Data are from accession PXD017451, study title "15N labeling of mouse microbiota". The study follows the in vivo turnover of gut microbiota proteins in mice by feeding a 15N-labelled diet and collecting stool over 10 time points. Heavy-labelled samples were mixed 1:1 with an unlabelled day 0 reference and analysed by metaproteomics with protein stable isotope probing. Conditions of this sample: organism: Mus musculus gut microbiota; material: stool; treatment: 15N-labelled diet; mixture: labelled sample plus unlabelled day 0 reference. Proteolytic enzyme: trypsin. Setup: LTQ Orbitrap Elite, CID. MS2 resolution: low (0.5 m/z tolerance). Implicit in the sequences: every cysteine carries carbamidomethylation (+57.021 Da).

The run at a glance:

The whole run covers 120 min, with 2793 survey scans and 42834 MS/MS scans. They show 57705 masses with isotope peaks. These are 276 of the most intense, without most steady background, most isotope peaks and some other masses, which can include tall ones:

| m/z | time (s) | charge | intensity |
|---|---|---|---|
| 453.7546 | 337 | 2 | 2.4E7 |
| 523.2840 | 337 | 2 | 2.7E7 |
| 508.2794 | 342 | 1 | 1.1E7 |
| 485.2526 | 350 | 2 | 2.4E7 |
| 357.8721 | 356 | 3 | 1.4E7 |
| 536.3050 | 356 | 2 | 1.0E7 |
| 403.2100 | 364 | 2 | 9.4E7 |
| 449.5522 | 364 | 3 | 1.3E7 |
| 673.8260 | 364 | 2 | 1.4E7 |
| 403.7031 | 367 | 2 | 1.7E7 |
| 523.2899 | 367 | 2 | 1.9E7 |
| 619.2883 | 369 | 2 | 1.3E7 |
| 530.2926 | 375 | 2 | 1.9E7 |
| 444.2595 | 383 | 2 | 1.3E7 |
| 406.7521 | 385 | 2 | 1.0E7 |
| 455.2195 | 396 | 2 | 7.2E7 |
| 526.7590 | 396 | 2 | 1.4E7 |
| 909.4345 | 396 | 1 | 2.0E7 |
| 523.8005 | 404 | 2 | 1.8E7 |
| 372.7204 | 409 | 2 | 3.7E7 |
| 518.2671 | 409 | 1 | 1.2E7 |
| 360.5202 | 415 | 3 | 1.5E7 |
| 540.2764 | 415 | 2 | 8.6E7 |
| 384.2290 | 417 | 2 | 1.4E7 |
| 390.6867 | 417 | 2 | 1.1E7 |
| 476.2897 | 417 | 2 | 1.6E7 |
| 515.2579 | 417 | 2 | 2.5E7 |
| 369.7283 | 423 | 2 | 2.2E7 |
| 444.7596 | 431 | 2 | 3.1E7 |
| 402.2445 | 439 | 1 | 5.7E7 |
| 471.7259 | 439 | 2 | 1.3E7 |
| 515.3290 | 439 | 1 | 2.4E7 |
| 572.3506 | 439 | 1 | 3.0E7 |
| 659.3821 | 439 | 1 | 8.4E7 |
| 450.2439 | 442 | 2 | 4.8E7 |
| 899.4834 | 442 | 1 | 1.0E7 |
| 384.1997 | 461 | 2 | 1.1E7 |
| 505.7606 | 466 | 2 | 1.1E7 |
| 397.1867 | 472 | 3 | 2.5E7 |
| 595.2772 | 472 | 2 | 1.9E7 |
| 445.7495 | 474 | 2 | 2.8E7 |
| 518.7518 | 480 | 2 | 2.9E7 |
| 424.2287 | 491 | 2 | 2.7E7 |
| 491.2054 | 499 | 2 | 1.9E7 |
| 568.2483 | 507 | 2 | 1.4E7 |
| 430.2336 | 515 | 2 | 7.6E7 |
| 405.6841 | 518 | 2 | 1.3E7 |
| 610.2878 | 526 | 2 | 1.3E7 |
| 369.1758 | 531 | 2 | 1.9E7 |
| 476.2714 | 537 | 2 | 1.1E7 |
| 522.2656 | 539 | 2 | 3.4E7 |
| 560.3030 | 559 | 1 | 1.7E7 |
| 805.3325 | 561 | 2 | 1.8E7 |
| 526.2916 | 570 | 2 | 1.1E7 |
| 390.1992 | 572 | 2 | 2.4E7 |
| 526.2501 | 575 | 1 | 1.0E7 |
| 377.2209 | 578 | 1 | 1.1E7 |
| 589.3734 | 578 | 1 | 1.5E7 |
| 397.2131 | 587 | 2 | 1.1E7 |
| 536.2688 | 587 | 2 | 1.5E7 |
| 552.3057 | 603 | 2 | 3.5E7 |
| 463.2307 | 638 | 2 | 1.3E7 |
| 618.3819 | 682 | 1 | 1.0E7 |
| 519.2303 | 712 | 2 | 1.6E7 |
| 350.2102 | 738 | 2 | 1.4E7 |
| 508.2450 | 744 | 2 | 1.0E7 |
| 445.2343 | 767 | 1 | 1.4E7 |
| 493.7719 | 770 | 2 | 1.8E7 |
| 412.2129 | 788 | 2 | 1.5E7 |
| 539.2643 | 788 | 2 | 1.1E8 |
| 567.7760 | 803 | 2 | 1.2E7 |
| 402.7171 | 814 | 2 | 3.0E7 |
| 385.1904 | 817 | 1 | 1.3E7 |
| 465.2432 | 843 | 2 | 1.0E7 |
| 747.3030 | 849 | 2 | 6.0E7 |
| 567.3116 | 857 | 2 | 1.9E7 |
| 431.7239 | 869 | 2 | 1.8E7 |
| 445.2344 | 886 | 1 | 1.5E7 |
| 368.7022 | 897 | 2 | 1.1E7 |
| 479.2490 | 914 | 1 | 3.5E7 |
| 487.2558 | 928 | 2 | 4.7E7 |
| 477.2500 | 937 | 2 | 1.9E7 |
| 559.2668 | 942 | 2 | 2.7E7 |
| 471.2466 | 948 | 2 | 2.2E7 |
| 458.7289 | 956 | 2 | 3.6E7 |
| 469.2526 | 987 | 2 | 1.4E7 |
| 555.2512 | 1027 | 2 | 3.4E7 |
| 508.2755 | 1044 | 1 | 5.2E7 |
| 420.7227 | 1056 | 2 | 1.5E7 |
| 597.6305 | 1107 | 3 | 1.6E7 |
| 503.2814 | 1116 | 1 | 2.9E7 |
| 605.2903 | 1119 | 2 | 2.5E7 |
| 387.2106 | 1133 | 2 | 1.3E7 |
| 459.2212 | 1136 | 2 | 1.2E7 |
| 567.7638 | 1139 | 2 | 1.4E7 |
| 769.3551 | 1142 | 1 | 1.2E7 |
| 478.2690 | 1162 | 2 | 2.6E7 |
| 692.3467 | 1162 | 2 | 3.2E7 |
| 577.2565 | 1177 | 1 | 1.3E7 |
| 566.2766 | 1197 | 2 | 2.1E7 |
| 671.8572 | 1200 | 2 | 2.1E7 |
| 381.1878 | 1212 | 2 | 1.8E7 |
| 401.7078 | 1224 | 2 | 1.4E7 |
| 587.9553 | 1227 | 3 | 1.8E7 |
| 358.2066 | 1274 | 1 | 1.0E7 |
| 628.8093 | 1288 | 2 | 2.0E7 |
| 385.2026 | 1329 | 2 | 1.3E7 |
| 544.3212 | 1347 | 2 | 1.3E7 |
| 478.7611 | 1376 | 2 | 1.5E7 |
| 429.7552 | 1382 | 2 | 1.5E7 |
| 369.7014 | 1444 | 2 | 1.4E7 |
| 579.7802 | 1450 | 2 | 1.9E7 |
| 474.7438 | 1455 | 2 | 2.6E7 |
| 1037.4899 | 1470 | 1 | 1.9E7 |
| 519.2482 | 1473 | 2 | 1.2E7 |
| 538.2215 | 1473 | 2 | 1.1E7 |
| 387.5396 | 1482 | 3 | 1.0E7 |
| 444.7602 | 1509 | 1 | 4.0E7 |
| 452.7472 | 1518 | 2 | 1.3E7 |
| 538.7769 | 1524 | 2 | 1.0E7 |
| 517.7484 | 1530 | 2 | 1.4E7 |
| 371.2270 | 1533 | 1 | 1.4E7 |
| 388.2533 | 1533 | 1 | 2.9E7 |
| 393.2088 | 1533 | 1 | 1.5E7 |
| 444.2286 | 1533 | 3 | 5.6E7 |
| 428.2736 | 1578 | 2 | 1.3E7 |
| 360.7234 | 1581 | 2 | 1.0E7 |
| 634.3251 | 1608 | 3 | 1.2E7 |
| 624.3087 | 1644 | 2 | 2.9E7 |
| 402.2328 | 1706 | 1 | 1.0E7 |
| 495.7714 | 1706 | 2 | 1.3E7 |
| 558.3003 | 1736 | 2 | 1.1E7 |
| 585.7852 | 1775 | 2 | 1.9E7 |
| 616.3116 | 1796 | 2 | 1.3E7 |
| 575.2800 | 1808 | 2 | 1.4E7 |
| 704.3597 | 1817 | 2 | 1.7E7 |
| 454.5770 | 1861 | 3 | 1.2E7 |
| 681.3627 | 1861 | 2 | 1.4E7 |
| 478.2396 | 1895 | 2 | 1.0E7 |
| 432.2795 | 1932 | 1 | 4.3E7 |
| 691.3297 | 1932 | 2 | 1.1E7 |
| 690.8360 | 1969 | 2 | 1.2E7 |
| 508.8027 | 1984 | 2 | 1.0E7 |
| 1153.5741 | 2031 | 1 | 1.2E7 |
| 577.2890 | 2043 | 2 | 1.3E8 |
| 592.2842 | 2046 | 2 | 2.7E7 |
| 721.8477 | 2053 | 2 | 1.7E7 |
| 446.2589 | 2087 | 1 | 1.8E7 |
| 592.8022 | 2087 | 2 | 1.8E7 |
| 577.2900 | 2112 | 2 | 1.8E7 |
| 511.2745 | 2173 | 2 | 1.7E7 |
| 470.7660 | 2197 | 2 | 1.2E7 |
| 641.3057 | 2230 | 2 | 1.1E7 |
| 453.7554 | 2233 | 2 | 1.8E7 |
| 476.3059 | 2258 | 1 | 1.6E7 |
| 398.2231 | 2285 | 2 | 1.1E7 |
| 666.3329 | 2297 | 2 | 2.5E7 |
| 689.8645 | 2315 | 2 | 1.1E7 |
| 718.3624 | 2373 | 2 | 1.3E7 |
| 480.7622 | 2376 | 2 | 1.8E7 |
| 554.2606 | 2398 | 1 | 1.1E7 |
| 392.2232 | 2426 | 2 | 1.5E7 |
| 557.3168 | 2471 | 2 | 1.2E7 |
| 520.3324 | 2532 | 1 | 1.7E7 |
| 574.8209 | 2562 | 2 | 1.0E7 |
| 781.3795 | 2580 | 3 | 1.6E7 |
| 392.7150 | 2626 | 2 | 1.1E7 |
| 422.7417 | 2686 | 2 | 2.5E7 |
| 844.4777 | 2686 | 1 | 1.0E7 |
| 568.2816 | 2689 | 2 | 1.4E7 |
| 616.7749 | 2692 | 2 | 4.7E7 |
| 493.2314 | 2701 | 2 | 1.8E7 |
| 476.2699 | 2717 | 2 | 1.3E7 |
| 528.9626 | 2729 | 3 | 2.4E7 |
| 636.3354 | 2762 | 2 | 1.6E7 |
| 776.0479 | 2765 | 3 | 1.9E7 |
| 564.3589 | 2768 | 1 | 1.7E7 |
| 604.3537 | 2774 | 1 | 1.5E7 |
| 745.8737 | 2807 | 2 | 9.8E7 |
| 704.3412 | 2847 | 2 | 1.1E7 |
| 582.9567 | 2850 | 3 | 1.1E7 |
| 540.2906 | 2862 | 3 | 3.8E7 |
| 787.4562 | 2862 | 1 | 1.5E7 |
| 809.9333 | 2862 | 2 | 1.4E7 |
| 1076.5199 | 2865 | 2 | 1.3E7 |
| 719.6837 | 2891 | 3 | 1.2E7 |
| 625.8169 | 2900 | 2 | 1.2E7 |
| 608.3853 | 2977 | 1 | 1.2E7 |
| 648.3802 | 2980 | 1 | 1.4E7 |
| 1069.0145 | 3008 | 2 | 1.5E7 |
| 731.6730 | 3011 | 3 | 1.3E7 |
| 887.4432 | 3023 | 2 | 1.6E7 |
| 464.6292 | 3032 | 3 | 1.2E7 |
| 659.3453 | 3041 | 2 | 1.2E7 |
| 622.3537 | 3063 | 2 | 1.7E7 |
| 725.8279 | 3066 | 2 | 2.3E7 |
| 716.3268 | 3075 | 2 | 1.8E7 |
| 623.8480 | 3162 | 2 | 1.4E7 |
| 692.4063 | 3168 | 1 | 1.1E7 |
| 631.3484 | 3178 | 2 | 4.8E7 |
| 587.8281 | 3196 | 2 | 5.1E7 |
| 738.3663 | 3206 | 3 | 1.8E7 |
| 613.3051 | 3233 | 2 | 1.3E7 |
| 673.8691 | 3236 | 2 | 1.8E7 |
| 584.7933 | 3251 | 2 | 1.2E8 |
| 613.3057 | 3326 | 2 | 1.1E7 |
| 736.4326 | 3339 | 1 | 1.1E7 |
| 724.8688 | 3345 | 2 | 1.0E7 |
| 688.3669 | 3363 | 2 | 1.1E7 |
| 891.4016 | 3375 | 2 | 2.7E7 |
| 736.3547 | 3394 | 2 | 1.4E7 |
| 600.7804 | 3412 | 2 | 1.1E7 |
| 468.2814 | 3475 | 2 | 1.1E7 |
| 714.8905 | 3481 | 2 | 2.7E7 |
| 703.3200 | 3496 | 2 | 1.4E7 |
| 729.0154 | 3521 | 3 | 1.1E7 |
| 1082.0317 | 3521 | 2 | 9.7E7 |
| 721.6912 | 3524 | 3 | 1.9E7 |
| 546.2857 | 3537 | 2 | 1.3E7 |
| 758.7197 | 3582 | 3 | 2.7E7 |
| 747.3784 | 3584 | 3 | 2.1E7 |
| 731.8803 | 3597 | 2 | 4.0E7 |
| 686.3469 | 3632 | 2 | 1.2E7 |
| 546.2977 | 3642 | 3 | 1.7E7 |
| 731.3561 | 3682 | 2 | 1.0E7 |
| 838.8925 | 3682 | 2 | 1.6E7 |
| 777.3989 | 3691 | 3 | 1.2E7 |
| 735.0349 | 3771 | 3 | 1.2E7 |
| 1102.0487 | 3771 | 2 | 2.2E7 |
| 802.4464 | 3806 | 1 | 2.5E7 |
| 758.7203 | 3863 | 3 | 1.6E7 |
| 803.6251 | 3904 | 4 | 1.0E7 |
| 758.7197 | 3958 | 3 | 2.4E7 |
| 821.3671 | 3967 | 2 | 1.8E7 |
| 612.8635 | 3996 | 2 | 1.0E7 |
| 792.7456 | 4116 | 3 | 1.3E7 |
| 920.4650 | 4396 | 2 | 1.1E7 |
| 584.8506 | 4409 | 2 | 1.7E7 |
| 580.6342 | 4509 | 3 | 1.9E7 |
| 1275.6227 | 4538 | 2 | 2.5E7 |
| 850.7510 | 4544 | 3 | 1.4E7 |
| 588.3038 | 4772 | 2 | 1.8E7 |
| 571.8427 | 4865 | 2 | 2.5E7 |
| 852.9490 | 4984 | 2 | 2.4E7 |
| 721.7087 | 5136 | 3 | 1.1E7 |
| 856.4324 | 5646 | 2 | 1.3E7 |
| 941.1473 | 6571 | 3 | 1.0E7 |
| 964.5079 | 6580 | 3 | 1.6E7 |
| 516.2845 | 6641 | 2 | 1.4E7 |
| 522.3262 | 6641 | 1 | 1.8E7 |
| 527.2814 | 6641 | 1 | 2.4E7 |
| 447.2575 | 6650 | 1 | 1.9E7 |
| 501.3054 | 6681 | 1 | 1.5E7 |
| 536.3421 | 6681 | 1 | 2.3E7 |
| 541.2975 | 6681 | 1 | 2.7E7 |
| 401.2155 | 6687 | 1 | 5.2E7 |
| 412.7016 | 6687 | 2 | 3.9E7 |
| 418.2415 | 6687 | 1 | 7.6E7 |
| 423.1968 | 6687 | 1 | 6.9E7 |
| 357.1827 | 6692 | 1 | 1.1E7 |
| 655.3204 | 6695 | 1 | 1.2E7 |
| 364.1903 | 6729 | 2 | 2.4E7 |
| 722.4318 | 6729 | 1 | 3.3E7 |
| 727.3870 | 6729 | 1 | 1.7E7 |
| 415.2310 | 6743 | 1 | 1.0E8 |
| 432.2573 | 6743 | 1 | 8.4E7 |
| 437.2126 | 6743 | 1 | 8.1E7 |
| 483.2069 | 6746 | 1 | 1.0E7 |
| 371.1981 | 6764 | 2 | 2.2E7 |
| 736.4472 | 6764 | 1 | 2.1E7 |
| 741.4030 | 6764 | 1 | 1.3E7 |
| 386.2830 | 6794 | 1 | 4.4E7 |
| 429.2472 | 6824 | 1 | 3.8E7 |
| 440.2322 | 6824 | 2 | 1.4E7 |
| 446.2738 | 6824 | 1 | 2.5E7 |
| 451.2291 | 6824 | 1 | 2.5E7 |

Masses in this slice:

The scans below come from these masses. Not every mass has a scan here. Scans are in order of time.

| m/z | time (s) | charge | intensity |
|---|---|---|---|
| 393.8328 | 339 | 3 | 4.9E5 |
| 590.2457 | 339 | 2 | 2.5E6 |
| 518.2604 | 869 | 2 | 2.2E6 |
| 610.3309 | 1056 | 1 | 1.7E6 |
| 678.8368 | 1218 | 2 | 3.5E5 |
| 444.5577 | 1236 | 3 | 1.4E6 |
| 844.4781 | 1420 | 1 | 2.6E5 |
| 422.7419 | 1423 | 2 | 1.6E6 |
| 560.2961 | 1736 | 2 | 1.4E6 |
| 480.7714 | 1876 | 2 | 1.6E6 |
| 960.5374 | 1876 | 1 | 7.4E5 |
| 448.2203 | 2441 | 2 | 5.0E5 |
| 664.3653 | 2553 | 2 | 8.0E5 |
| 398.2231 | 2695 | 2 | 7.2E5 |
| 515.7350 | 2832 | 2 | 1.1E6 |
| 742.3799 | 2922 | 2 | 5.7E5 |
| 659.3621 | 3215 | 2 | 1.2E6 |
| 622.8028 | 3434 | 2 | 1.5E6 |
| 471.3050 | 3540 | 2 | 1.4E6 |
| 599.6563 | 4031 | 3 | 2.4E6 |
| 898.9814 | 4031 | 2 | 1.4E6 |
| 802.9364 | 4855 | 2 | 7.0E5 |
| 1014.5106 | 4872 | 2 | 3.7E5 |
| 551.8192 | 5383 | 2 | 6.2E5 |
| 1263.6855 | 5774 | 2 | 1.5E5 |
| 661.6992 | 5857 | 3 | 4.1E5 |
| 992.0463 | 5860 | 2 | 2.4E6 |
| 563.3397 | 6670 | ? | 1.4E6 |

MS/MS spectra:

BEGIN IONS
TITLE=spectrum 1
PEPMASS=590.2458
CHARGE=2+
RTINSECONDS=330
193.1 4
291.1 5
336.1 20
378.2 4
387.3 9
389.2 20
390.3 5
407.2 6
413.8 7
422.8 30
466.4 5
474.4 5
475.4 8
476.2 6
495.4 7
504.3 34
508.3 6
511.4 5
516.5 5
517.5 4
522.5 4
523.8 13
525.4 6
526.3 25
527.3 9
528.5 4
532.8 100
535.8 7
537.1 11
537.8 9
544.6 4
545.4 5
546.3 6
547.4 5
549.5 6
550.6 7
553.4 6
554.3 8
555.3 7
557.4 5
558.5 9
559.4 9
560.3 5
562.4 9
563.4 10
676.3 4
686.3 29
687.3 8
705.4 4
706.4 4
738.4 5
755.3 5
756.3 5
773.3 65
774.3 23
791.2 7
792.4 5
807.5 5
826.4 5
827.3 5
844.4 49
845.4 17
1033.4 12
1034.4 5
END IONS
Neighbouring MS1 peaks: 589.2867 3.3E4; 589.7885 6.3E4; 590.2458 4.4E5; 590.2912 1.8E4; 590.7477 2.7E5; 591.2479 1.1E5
Peak assignments:
m/z 389.2: y4
m/z 526.3: y5
m/z 686.3: y6
m/z 773.3: y7
m/z 844.4: y8
m/z 422.8: y8++
m/z 504.3: y9++
m/z 532.8: y10++
m/z 336.1: b3
m/z 407.2: b4
m/z 791.2: b7
m/z 1033.4: b10
m/z 755.3: y7-H2O
m/z 756.3: y7-NH3
m/z 826.4: y8-H2O
m/z 523.8: y10-H2O++
m/z 387.3: y7++ or b7-H2O++
m/z 390.3: y4 iso1
m/z 527.3: y5 iso1
m/z 687.3: y6 iso1
m/z 774.3: y7 iso1
m/z 792.4: b7 iso1
m/z 845.4: y8 iso1
m/z 1034.4: b10 iso1
ID: N(+0.98)GYASCHGGQK
Probability correct: 98%

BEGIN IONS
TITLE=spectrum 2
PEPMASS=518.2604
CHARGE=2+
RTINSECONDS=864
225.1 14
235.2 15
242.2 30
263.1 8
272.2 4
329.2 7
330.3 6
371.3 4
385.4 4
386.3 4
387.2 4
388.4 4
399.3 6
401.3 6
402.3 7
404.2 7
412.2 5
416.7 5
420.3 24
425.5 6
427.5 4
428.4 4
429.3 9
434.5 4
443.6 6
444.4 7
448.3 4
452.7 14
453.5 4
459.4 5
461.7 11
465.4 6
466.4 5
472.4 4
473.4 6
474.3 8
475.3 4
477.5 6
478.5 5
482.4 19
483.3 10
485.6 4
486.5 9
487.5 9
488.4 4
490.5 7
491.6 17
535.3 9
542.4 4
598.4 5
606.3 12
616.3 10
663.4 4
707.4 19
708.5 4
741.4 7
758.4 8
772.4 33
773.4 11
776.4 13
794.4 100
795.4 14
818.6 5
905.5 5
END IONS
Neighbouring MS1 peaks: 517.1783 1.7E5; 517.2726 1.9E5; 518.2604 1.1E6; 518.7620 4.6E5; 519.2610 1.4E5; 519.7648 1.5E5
Peak assignments:
m/z 420.3: y3
m/z 535.3: y4
m/z 606.3: y5
m/z 707.4: y6
m/z 794.4: y7
m/z 461.7: y8++
m/z 242.2: b2
m/z 329.2: b3
m/z 616.3: b6
m/z 225.1: b2-NH3
m/z 412.2: b4-H2O
m/z 598.4: b6-H2O
m/z 758.4: b7-H2O
m/z 776.4: b7 or y7-H2O
m/z 708.5: y6 iso1
m/z 795.4: y7 iso1
ID: LQSTADCKL
Probability correct: 99%

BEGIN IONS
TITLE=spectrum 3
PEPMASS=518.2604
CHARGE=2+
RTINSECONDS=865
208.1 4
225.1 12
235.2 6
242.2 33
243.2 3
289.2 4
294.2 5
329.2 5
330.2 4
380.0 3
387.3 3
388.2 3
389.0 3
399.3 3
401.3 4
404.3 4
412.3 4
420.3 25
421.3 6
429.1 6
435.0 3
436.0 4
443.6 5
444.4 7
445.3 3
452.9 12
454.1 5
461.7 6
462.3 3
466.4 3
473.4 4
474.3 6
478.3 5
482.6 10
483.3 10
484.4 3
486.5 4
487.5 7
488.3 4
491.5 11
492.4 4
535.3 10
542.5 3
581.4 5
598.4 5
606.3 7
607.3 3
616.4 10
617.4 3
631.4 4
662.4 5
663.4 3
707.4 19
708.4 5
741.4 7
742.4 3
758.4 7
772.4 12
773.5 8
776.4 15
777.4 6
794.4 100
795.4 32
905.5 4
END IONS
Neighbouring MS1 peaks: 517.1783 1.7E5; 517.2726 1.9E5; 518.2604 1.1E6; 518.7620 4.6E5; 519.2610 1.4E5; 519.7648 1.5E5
Same precursor as scan 2 and at about the same time. Shared peaks include that scan's b2, b3, b6, y3, y4, y5, y6 and y7.
Peak assignments:
m/z 420.3: y3
m/z 535.3: y4
m/z 606.3: y5
m/z 707.4: y6
m/z 794.4: y7
m/z 242.2: b2
m/z 329.2: b3
m/z 616.4: b6
m/z 776.4: b7
m/z 225.1: b2-NH3
m/z 412.3: b4-H2O
m/z 483.3: b5-H2O
m/z 758.4: b7-H2O
m/z 452.9: b8++ or y8-H2O++
m/z 421.3: y3 iso1
m/z 607.3: y5 iso1
m/z 617.4: b6 iso1
m/z 708.4: y6 iso1
m/z 795.4: y7 iso1
ID: LQSTADCKL
Probability correct: 99%

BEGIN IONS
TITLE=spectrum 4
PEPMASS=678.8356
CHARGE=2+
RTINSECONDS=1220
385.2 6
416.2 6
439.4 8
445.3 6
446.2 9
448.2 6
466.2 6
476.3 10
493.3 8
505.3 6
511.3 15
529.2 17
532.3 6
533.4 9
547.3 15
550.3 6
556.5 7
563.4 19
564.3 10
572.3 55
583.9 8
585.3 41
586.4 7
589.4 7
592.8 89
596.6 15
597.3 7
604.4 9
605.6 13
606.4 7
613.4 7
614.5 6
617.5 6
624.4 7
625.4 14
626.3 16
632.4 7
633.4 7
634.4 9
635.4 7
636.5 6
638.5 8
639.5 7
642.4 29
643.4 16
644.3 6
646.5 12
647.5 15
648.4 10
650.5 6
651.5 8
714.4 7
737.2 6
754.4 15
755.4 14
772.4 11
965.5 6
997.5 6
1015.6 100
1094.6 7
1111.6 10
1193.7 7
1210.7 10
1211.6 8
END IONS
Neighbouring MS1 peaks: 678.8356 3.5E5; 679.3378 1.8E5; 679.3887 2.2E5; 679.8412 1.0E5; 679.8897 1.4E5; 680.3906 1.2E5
Peak assignments:
m/z 585.3: y5
m/z 714.4: y6
m/z 385.2: b3
m/z 772.4: b6
m/z 1111.6: b9
m/z 1210.7: b10
m/z 626.3: b5-NH3
m/z 754.4: b6-H2O
m/z 965.5: b8-NH3
m/z 1094.6: b9-NH3
m/z 1193.7: b10-NH3
m/z 586.4: y5 iso1
ID: QKQEEEPLEVQ
Probability correct: 99%

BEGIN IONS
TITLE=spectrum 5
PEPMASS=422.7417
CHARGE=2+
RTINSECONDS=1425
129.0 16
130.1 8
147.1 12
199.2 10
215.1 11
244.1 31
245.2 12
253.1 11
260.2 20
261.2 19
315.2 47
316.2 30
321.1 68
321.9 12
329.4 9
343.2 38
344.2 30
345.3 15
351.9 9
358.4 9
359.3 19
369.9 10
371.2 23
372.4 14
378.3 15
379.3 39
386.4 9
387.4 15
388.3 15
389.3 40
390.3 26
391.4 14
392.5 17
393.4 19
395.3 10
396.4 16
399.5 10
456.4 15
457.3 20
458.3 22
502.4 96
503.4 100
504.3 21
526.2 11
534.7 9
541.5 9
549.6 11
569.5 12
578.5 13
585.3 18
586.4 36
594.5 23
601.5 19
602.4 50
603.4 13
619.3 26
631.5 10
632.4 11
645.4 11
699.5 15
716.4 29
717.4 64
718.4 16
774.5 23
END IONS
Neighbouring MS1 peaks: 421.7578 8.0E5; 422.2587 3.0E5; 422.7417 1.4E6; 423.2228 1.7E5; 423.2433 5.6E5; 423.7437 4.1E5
Peak assignments:
m/z 147.1: y1
m/z 260.2: y2
m/z 389.3: y3
m/z 502.4: y4
m/z 601.5: y5
m/z 716.4: y6
m/z 387.4: y7++
m/z 129.0: b2
m/z 244.1: b3
m/z 343.2: b4
m/z 456.4: b5
m/z 585.3: b6
ID: AGDVIEIK
Probability correct: 99%

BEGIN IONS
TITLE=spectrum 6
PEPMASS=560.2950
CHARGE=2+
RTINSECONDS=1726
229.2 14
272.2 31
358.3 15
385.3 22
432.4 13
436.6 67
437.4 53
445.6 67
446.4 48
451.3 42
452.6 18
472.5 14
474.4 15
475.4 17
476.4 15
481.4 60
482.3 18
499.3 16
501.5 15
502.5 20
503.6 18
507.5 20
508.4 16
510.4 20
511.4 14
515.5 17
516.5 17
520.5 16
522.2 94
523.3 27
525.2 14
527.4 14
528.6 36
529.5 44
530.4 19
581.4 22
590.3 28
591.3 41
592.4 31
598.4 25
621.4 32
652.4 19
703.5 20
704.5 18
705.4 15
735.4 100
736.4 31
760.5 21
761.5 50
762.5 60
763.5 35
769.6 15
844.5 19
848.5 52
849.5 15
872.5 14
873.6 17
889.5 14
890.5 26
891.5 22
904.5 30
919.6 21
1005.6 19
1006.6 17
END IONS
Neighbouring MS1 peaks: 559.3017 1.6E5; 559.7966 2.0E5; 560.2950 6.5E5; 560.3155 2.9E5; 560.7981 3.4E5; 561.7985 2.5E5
Peak assignments:
m/z 451.3: y4
m/z 522.2: y5
m/z 621.4: y6
m/z 735.4: y7
m/z 848.5: y8
m/z 481.4: y9++
m/z 272.2: b3
m/z 385.3: b4
m/z 499.3: b5
m/z 598.4: b6
m/z 581.4: b6-NH3
m/z 652.4: b7-NH3
m/z 523.3: y5 iso1
m/z 736.4: y7 iso1
m/z 849.5: y8 iso1
ID: SAILNVACSGK
Probability correct: 99%

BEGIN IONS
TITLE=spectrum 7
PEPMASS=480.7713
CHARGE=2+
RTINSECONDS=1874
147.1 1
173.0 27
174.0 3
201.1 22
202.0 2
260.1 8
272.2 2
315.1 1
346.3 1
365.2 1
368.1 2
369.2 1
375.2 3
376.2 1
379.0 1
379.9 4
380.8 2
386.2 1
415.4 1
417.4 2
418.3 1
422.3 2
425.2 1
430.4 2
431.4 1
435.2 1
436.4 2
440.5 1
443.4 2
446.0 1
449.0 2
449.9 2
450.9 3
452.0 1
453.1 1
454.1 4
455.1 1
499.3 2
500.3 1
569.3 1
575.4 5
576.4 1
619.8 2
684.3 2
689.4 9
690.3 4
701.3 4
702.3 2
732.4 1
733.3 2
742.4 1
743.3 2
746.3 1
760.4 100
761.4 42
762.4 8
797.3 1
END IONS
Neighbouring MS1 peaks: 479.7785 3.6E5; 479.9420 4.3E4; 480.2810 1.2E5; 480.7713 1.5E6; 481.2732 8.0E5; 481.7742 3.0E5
Peak assignments:
m/z 260.1: y2
m/z 375.2: y3
m/z 575.4: y5
m/z 689.4: y6
m/z 760.4: y7
m/z 201.1: b2
m/z 272.2: b3
m/z 499.3: b5
m/z 701.3: b7
m/z 743.3: y7-NH3
m/z 368.1: b4-H2O
m/z 173.0: a2
m/z 576.4: y5 iso1
m/z 690.3: y6 iso1
m/z 702.3: b7 iso1
m/z 761.4: y7 iso1
ID: TVANLSDLK
Probability correct: 99%

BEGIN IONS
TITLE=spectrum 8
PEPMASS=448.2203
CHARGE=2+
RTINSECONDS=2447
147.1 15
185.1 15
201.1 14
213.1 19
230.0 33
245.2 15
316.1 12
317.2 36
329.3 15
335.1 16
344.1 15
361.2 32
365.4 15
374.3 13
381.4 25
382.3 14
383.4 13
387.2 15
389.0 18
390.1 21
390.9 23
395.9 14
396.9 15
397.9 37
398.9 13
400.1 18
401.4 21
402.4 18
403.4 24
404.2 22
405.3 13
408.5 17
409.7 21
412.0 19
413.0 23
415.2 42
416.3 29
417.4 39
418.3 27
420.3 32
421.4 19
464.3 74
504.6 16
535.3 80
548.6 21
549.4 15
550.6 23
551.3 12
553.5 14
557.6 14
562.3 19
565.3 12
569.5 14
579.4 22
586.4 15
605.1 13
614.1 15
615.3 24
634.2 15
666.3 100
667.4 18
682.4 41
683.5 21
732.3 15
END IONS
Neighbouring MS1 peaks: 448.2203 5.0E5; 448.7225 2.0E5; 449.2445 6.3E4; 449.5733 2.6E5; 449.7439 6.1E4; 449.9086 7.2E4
Peak assignments:
m/z 147.1: y1
m/z 317.2: y3
m/z 464.3: y4
m/z 535.3: y5
m/z 666.3: y6
m/z 390.9: y7++
m/z 230.0: b2
m/z 361.2: b3
m/z 213.1: b2-NH3
m/z 344.1: b3-NH3
m/z 732.3: b7-NH3
m/z 667.4: y6 iso1
ID: DNMAFGLK
Probability correct: 99%

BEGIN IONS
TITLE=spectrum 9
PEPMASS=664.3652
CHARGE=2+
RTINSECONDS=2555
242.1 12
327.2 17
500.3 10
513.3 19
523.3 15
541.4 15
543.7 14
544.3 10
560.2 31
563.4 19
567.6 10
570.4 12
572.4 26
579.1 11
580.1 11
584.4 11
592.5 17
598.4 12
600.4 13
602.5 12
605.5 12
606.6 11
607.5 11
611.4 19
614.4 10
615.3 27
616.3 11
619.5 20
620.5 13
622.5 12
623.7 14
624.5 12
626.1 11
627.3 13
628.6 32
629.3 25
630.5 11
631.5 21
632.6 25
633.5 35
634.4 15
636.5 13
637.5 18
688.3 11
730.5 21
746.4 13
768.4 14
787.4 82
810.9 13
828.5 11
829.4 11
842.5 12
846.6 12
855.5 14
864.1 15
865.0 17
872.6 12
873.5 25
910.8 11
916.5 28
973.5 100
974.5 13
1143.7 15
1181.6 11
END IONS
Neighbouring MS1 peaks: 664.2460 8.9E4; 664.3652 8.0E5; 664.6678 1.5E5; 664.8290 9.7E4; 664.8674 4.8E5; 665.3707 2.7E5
Peak assignments:
m/z 560.2: y5
m/z 730.5: y7
m/z 787.4: y8
m/z 916.5: y9
m/z 973.5: y10
m/z 1143.7: y12
m/z 572.4: y12++
m/z 242.1: b3
m/z 541.4: b6
m/z 598.4: b7
m/z 768.4: b9
m/z 1181.6: b13
m/z 523.3: b6-H2O
m/z 327.2: a4
m/z 513.3: a6
m/z 974.5: y10 iso1
ID: ALGLGEGAVNEAVK
Probability correct: 99%

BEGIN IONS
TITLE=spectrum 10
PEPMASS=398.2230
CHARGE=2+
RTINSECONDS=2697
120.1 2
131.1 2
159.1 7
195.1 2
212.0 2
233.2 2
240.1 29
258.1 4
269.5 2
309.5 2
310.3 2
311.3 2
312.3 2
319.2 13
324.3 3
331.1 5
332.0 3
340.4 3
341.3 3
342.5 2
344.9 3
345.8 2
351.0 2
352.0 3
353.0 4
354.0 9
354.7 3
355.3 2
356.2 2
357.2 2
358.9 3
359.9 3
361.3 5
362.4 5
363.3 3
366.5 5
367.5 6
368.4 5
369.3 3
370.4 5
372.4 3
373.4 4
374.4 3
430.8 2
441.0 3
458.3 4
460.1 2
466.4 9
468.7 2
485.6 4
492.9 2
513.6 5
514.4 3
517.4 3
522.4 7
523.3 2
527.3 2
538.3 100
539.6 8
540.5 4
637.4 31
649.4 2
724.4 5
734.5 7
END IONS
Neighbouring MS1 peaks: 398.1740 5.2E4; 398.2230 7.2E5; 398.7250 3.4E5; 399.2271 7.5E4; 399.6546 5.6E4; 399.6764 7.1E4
Peak assignments:
m/z 538.3: y4
m/z 637.4: y5
m/z 319.2: y5++
m/z 724.4: y6
m/z 159.1: b2
m/z 258.1: b3
m/z 355.3: b4
m/z 354.0: y6-H2O++
m/z 240.1: b3-H2O
m/z 131.1: a2
m/z 120.1: imm(F)
ID: ASVPFFK
Probability correct: 80%
Runners-up: none of these - 20%

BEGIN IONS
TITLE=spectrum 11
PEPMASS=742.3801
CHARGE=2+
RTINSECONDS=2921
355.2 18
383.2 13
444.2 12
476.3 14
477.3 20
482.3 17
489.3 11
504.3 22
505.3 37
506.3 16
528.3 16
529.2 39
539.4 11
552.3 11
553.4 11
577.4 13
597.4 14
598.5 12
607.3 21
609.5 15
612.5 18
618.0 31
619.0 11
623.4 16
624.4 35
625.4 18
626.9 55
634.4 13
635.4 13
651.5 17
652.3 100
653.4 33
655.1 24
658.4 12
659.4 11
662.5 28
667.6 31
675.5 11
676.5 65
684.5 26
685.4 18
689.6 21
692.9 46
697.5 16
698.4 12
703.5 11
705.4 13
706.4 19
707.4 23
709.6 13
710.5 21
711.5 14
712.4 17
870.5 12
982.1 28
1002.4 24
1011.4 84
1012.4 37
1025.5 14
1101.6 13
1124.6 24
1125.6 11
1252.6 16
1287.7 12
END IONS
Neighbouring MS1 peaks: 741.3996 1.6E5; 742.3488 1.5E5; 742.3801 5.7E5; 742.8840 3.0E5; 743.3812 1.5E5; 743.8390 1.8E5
Peak assignments:
m/z 444.2: y8++
m/z 1002.4: y9
m/z 1101.6: y10
m/z 1287.7: y11
m/z 692.9: y12++
m/z 383.2: b3
m/z 482.3: b4
m/z 597.4: b5
m/z 712.4: b6
m/z 1025.5: b9
m/z 1124.6: b10
m/z 1252.6: b11
m/z 626.9: b11++
m/z 676.5: b12++
m/z 870.5: y8-NH3
m/z 355.2: a3
m/z 1125.6: b10 iso1
ID: VPWVDDKGQVQVN
Probability correct: 99%

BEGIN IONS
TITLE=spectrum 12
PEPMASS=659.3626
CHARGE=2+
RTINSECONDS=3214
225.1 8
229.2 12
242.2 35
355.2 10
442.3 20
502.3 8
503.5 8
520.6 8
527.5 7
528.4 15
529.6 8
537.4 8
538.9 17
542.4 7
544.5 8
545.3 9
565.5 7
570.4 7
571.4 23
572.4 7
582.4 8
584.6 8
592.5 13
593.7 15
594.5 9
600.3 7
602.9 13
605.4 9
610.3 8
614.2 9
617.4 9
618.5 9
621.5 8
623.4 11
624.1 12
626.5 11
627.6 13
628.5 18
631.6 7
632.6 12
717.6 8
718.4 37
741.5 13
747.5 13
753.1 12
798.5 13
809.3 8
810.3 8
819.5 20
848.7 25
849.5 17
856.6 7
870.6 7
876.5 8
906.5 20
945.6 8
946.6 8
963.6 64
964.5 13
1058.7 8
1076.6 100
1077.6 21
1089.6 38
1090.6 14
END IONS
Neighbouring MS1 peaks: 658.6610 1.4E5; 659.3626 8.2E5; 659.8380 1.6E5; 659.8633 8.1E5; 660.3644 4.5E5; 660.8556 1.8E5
Peak assignments:
m/z 229.2: y2
m/z 442.3: y4
m/z 571.4: y5
m/z 718.4: y6
m/z 819.5: y7
m/z 906.5: y8
m/z 963.6: y9
m/z 1076.6: y10
m/z 538.9: y10++
m/z 602.9: y11++
m/z 242.2: b2
m/z 355.2: b3
m/z 600.3: b6
m/z 747.5: b7
m/z 876.5: b8
m/z 1089.6: b10
m/z 545.3: b10++
m/z 945.6: y9-H2O
m/z 1058.7: y10-H2O
m/z 225.1: b2-NH3
m/z 582.4: b6-H2O
m/z 964.5: y9 iso1
m/z 1077.6: y10 iso1
m/z 1090.6: b10 iso1
ID: IQIGSTFEGRPI
Probability correct: 99%

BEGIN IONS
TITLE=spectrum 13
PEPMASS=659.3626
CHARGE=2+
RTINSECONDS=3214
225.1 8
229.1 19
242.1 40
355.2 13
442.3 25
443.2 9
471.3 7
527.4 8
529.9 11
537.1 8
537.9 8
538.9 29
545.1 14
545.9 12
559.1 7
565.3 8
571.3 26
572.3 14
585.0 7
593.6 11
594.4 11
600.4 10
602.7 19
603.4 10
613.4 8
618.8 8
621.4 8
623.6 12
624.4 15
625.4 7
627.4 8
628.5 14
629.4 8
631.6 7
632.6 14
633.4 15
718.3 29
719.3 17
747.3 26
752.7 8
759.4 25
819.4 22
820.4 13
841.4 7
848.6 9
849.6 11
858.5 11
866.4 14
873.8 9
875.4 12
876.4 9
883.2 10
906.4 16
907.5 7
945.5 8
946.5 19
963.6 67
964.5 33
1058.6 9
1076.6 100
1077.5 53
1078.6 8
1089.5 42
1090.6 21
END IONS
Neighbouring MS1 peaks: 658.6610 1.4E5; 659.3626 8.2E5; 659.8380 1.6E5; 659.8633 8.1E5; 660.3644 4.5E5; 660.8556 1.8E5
The same precursor as scan 12 and at about the same time. Shared peaks include scan 12's y4, y5, y6, y7, y8, y9, y10 and y10++.
Peak assignments:
m/z 229.1: y2
m/z 442.3: y4
m/z 571.3: y5
m/z 718.3: y6
m/z 819.4: y7
m/z 906.4: y8
m/z 963.6: y9
m/z 1076.6: y10
m/z 538.9: y10++
m/z 242.1: b2
m/z 355.2: b3
m/z 600.4: b6
m/z 747.3: b7
m/z 1089.5: b10
m/z 945.5: y9-H2O
m/z 946.5: y9-NH3
m/z 225.1: b2-NH3
m/z 858.5: b8-H2O
m/z 471.3: a5
m/z 443.2: y4 iso1
m/z 719.3: y6 iso1
m/z 820.4: y7 iso1
m/z 907.5: y8 iso1
m/z 964.5: y9 iso1
m/z 1077.5: y10 iso1
m/z 1090.6: b10 iso1
ID: IQIGSTFEGRPI
Probability correct: 99%

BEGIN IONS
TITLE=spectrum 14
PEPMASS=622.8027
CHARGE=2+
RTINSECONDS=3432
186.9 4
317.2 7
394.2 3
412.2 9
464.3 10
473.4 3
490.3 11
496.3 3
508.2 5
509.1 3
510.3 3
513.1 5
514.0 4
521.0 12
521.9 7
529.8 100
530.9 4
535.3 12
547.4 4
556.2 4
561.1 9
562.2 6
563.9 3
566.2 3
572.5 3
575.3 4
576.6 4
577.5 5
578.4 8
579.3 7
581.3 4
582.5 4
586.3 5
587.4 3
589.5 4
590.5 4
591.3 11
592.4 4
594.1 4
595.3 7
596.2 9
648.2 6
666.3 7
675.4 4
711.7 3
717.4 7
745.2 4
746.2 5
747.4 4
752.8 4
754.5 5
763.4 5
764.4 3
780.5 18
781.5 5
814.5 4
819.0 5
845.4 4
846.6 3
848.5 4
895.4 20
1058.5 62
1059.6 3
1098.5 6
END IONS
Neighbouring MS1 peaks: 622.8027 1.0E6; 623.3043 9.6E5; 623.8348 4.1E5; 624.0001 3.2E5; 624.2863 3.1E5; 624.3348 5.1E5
Compared with scan 8, this peptide measures about 349.16 Da heavier. The peaks in common include scan 8's y3, y4, y5 and y6.
Peak assignments:
m/z 317.2: y3
m/z 464.3: y4
m/z 535.3: y5
m/z 666.3: y6
m/z 780.5: y7
m/z 895.4: y8
m/z 1058.5: y9
m/z 529.8: y9++
m/z 1098.5: b10
m/z 521.0: y9-H2O++
m/z 561.1: b5-H2O
m/z 781.5: y7 iso1
m/z 1059.6: y9 iso1
ID: SVYDNMAFGLK
Probability correct: 99%

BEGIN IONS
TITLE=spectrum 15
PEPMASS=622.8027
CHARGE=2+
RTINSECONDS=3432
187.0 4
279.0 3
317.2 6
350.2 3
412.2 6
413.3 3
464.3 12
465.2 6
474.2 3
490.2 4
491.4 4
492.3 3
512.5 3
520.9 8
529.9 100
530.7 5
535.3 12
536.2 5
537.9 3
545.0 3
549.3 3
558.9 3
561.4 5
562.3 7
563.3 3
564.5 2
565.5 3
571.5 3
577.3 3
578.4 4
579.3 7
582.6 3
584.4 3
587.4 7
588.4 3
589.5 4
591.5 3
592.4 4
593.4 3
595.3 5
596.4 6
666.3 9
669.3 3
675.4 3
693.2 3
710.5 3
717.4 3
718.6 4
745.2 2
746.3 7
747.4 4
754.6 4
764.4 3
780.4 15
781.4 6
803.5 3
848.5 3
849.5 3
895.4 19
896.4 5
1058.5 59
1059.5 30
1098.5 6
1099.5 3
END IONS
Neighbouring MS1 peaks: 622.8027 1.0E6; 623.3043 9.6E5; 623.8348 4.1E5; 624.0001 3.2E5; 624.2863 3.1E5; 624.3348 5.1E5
The same precursor as scan 14 and at about the same time. Shared peaks include that scan's y3, y4, y5, y6, y7, y8, y9 and y9++.
Peak assignments:
m/z 317.2: y3
m/z 464.3: y4
m/z 535.3: y5
m/z 666.3: y6
m/z 780.4: y7
m/z 895.4: y8
m/z 1058.5: y9
m/z 529.9: y9++
m/z 187.0: b2
m/z 350.2: b3
m/z 1098.5: b10
m/z 562.3: b5-NH3
m/z 693.2: b6-NH3
m/z 764.4: b7-NH3
m/z 536.2: y5 iso1
m/z 563.3: b5-NH3 iso1
m/z 896.4: y8 iso1
m/z 1059.5: y9 iso1
m/z 1099.5: b10 iso1
ID: SVYDNMAFGLK
Probability correct: 99%

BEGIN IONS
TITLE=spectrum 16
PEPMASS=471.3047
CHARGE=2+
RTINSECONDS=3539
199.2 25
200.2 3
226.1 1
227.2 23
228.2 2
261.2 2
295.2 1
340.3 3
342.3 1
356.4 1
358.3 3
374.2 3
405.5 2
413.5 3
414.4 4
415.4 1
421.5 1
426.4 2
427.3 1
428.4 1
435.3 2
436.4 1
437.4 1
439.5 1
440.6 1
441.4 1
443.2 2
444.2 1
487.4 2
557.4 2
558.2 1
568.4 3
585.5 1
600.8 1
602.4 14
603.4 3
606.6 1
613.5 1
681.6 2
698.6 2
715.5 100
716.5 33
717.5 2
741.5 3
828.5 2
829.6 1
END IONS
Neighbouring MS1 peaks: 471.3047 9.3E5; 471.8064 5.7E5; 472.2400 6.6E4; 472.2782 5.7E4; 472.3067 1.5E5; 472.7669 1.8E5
Peak assignments:
m/z 374.2: y3
m/z 487.4: y4
m/z 602.4: y5
m/z 715.5: y6
m/z 358.3: y6++
m/z 227.2: b2
m/z 340.3: b3
m/z 568.4: b5
m/z 681.6: b6
m/z 199.2: a2
m/z 603.4: y5 iso1
m/z 716.5: y6 iso1
ID: LIIDLINK
Probability correct: 98%

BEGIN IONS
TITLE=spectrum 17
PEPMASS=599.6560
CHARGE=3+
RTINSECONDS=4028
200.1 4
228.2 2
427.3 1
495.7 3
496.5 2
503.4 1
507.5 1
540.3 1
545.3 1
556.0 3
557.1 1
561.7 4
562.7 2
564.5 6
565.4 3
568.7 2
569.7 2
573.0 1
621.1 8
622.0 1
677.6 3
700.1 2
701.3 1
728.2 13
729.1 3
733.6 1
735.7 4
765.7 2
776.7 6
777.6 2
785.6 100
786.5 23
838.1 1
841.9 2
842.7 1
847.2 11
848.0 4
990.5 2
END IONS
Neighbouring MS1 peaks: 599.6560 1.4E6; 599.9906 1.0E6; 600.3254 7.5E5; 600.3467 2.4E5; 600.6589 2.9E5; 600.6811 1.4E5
Peak assignments:
m/z 765.7: y7
m/z 990.5: y9
m/z 495.7: y9++
m/z 564.5: y10++
m/z 621.1: y11++
m/z 677.6: y12++
m/z 728.2: y13++
m/z 785.6: y14++
m/z 841.9: y15++
m/z 228.2: b2
m/z 776.7: y14-H2O++
m/z 200.1: a2
ID: NLDTLLHPQFDTAALK
Probability correct: 99%

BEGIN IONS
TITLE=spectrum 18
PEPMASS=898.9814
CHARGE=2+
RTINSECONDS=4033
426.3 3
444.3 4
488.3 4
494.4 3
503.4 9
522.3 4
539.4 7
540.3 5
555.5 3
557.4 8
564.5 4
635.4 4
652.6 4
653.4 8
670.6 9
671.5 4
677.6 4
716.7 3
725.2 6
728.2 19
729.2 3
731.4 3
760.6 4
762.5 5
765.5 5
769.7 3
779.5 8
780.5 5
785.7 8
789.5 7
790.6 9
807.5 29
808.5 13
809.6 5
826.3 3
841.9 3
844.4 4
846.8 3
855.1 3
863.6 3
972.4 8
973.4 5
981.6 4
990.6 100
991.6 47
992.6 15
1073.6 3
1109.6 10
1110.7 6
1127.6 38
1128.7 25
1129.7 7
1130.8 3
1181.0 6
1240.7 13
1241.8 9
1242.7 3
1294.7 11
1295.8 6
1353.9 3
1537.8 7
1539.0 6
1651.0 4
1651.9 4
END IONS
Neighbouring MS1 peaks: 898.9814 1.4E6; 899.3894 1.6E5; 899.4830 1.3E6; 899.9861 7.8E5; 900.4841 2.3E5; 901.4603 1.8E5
Same neutral mass as scan 17, in a different charge state and at about the same time. The peaks in common include scan 17's y7, y9, y10++, y12++ and y13++.
Peak assignments:
m/z 503.4: y5
m/z 765.5: y7
m/z 990.6: y9
m/z 1127.6: y10
m/z 564.5: y10++
m/z 1240.7: y11
m/z 1353.9: y12
m/z 677.6: y12++
m/z 728.2: y13++
m/z 444.3: b4
m/z 557.4: b5
m/z 670.6: b6
m/z 807.5: b7
m/z 1294.7: b11
m/z 1537.8: b14
m/z 1651.0: b15
m/z 1109.6: y10-H2O
m/z 426.3: b4-H2O
m/z 539.4: b5-H2O
m/z 653.4: b6-NH3
m/z 789.5: b7-H2O
m/z 790.6: b7-NH3
m/z 779.5: a7
m/z 671.5: b6 iso1
m/z 808.5: b7 iso1
m/z 991.6: y9 iso1
m/z 1128.7: y10 iso1
m/z 1241.8: y11 iso1
m/z 1295.8: b11 iso1
m/z 1539.0: b14 iso1
m/z 1651.9: b15 iso1
ID: NLDTLLHPQFDTAALK
Probability correct: 99%

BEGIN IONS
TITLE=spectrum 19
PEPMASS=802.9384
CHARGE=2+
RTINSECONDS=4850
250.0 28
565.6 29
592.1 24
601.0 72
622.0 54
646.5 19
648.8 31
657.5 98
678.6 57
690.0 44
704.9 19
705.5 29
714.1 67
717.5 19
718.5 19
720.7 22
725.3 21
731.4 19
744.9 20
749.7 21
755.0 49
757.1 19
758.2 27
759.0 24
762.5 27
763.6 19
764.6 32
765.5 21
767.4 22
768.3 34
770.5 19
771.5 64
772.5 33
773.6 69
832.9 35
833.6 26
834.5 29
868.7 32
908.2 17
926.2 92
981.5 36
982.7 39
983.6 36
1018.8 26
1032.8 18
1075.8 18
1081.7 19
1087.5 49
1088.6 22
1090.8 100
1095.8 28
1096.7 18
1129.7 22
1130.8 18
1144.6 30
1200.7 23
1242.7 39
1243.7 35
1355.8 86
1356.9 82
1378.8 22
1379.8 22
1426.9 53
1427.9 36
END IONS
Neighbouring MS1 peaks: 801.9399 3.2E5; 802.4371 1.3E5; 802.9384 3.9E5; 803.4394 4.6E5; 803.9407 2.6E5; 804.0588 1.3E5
Peak assignments:
m/z 250.0: y2
m/z 834.5: y7
m/z 1087.5: y9
m/z 1144.6: y10
m/z 646.5: y11++
m/z 1378.8: y12
m/z 690.0: y12++
m/z 771.5: b7
m/z 868.7: b8
m/z 981.5: b9
m/z 1095.8: b10
m/z 1242.7: b11
m/z 622.0: b11++
m/z 1355.8: b12
m/z 678.6: b12++
m/z 1426.9: b13
m/z 714.1: b13++
m/z 772.5: b7 iso1
m/z 1088.6: y9 iso1
m/z 1096.7: b10 iso1
m/z 1243.7: b11 iso1
m/z 1356.9: b12 iso1
m/z 1379.8: y12 iso1
m/z 1427.9: b13 iso1
ID: IISFGPRPLNFLAC
Probability correct: 99%

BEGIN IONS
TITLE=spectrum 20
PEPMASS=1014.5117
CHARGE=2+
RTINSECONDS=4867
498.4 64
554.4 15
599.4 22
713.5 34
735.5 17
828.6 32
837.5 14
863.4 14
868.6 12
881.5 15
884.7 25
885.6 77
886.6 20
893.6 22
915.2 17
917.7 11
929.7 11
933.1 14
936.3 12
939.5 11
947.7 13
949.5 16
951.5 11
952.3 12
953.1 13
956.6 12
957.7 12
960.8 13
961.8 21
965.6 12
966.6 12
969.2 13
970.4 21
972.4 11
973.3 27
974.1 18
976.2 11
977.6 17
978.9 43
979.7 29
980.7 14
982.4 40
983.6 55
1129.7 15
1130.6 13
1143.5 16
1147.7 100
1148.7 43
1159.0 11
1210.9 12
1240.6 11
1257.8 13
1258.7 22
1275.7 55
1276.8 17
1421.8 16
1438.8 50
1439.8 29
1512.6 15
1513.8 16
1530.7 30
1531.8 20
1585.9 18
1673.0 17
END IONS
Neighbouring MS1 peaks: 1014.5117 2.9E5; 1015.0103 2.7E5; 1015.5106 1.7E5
Peak assignments:
m/z 498.4: y4
m/z 599.4: y5
m/z 713.5: y6
m/z 828.6: y7
m/z 885.6: y8
m/z 1147.7: y10
m/z 1275.7: y11
m/z 1438.8: y12
m/z 1585.9: y13
m/z 1673.0: y14
m/z 893.6: y15++
m/z 881.5: b7
m/z 1143.5: b9
m/z 1530.7: b13
m/z 868.6: y8-NH3
m/z 1129.7: y10-H2O
m/z 1258.7: y11-NH3
m/z 735.5: b6-H2O
m/z 863.4: b7-H2O
m/z 1513.8: b13-NH3
m/z 886.6: y8 iso1
m/z 1148.7: y10 iso1
m/z 1276.8: y11 iso1
m/z 1439.8: y12 iso1
m/z 1531.8: b13 iso1
ID: ELLSFYQFDGDNTPIIR
Probability correct: 99%

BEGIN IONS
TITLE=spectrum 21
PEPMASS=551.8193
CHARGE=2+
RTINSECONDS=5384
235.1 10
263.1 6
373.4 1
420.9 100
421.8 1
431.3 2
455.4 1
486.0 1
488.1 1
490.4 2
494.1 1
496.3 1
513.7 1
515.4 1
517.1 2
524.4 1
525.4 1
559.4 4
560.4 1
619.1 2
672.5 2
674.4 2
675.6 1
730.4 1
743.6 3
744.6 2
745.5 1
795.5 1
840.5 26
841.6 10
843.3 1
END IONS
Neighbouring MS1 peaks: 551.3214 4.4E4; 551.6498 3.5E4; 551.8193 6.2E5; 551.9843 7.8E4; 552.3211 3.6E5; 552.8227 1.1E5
Peak assignments:
m/z 559.4: y4
m/z 743.6: y6
m/z 840.5: y7
m/z 420.9: y7++
m/z 263.1: b2
m/z 235.1: a2
m/z 560.4: y4 iso1
m/z 744.6: y6 iso1
m/z 841.6: y7 iso1
ID: DFPALWLLK
Probability correct: 99%

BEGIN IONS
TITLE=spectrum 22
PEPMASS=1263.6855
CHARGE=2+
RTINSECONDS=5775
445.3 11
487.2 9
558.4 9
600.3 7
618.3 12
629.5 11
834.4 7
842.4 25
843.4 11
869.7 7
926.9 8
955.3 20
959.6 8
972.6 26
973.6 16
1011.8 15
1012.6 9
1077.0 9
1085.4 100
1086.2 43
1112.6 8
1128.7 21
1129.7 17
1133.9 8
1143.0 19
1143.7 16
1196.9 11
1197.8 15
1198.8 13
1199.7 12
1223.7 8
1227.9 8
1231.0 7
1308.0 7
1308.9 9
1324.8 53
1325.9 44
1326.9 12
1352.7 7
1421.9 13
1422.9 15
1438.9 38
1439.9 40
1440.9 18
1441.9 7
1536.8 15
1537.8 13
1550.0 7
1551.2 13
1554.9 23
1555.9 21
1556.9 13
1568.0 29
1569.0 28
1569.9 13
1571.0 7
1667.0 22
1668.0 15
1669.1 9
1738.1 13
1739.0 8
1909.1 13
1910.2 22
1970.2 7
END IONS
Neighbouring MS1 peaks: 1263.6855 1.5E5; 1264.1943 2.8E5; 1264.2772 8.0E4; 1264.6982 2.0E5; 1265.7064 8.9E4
Peak assignments:
m/z 445.3: y5
m/z 558.4: y6
m/z 629.5: y7
m/z 972.6: y10
m/z 1128.7: y11
m/z 1227.9: y12
m/z 1324.8: y13
m/z 1438.9: y14
m/z 1568.0: y15
m/z 1667.0: y16
m/z 834.4: y16++
m/z 1738.1: y17
m/z 869.7: y17++
m/z 926.9: y18++
m/z 1909.1: y19
m/z 955.3: y19++
m/z 1011.8: y20++
m/z 1085.4: y21++
m/z 1143.0: y22++
m/z 618.3: b5
m/z 959.6: b9
m/z 1554.9: b14
m/z 1308.0: y13-NH3
m/z 1421.9: y14-NH3
m/z 1550.0: y15-H2O
m/z 1133.9: y22-H2O++
m/z 487.2: b4-H2O
m/z 600.3: b5-H2O
m/z 842.4: b8-H2O
m/z 1536.8: b14-H2O
m/z 973.6: y10 iso1
m/z 1129.7: y11 iso1
m/z 1325.9: y13 iso1
m/z 1439.9: y14 iso1
m/z 1555.9: b14 iso1
m/z 1569.0: y15 iso1
m/z 1668.0: y16 iso1
m/z 1739.0: y17 iso1
ID: EIDFLGNAVENPVRPFVAILGGAK
Probability correct: 99%

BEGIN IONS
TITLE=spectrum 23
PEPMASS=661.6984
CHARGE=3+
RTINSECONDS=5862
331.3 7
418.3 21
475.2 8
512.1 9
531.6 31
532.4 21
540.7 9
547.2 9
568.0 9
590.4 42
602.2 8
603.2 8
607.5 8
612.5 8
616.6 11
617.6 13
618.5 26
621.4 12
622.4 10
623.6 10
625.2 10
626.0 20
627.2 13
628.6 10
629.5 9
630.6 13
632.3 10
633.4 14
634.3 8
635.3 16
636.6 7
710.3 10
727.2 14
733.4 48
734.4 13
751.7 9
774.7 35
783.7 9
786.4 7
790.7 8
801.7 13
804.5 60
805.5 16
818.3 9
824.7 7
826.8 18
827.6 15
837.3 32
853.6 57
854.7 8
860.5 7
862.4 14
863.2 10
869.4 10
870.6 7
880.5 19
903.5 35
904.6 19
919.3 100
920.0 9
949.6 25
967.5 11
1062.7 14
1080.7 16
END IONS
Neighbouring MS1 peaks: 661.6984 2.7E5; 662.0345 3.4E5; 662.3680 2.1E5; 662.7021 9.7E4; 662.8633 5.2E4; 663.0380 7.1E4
Peak assignments:
m/z 331.3: y3
m/z 418.3: y4
m/z 618.5: y6
m/z 733.4: y7
m/z 804.5: y8
m/z 903.5: y9
m/z 801.7: y17++
m/z 837.3: y18++
m/z 710.3: b7
m/z 880.5: b9
m/z 967.5: b10
m/z 1080.7: b11
m/z 540.7: b11++
m/z 590.4: b12++
m/z 626.0: b13++
m/z 727.2: b15++
m/z 783.7: b16++
m/z 919.3: b19++
m/z 786.4: y8-H2O
m/z 949.6: b10-H2O
m/z 475.2: b10-H2O++
m/z 774.7: b16-H2O++
m/z 853.6: b18-H2O++
m/z 862.4: b18++ or b9-H2O
m/z 734.4: y7 iso1
m/z 805.5: y8 iso1
m/z 904.6: y9 iso1
ID: YFATGVAGLSIVADSLSAIK
Probability correct: 99%

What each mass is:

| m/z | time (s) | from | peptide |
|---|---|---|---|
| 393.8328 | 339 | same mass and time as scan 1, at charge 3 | N(+0.98)GYASCHGGQK |
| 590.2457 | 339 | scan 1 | N(+0.98)GYASCHGGQK |
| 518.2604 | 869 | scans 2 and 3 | LQSTADCKL |
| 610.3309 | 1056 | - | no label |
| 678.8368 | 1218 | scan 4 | QKQEEEPLEVQ |
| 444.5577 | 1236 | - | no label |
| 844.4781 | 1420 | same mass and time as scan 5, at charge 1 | AGDVIEIK |
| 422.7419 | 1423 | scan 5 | AGDVIEIK |
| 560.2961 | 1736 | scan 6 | SAILNVACSGK |
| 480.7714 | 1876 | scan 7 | TVANLSDLK |
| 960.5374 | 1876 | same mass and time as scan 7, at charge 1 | TVANLSDLK |
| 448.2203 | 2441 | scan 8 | DNMAFGLK |
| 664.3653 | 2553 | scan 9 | ALGLGEGAVNEAVK |
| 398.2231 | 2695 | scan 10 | ASVPFFK (uncertain) |
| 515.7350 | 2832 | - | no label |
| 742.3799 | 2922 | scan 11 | VPWVDDKGQVQVN |
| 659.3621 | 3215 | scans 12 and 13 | IQIGSTFEGRPI |
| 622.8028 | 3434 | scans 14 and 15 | SVYDNMAFGLK |
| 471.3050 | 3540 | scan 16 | LIIDLINK |
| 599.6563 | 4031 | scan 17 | NLDTLLHPQFDTAALK |
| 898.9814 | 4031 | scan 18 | NLDTLLHPQFDTAALK |
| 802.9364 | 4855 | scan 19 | IISFGPRPLNFLAC |
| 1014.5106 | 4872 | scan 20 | ELLSFYQFDGDNTPIIR |
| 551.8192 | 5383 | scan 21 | DFPALWLLK |
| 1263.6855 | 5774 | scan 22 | EIDFLGNAVENPVRPFVAILGGAK |
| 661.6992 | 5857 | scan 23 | YFATGVAGLSIVADSLSAIK |
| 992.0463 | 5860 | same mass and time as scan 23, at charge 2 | YFATGVAGLSIVADSLSAIK |
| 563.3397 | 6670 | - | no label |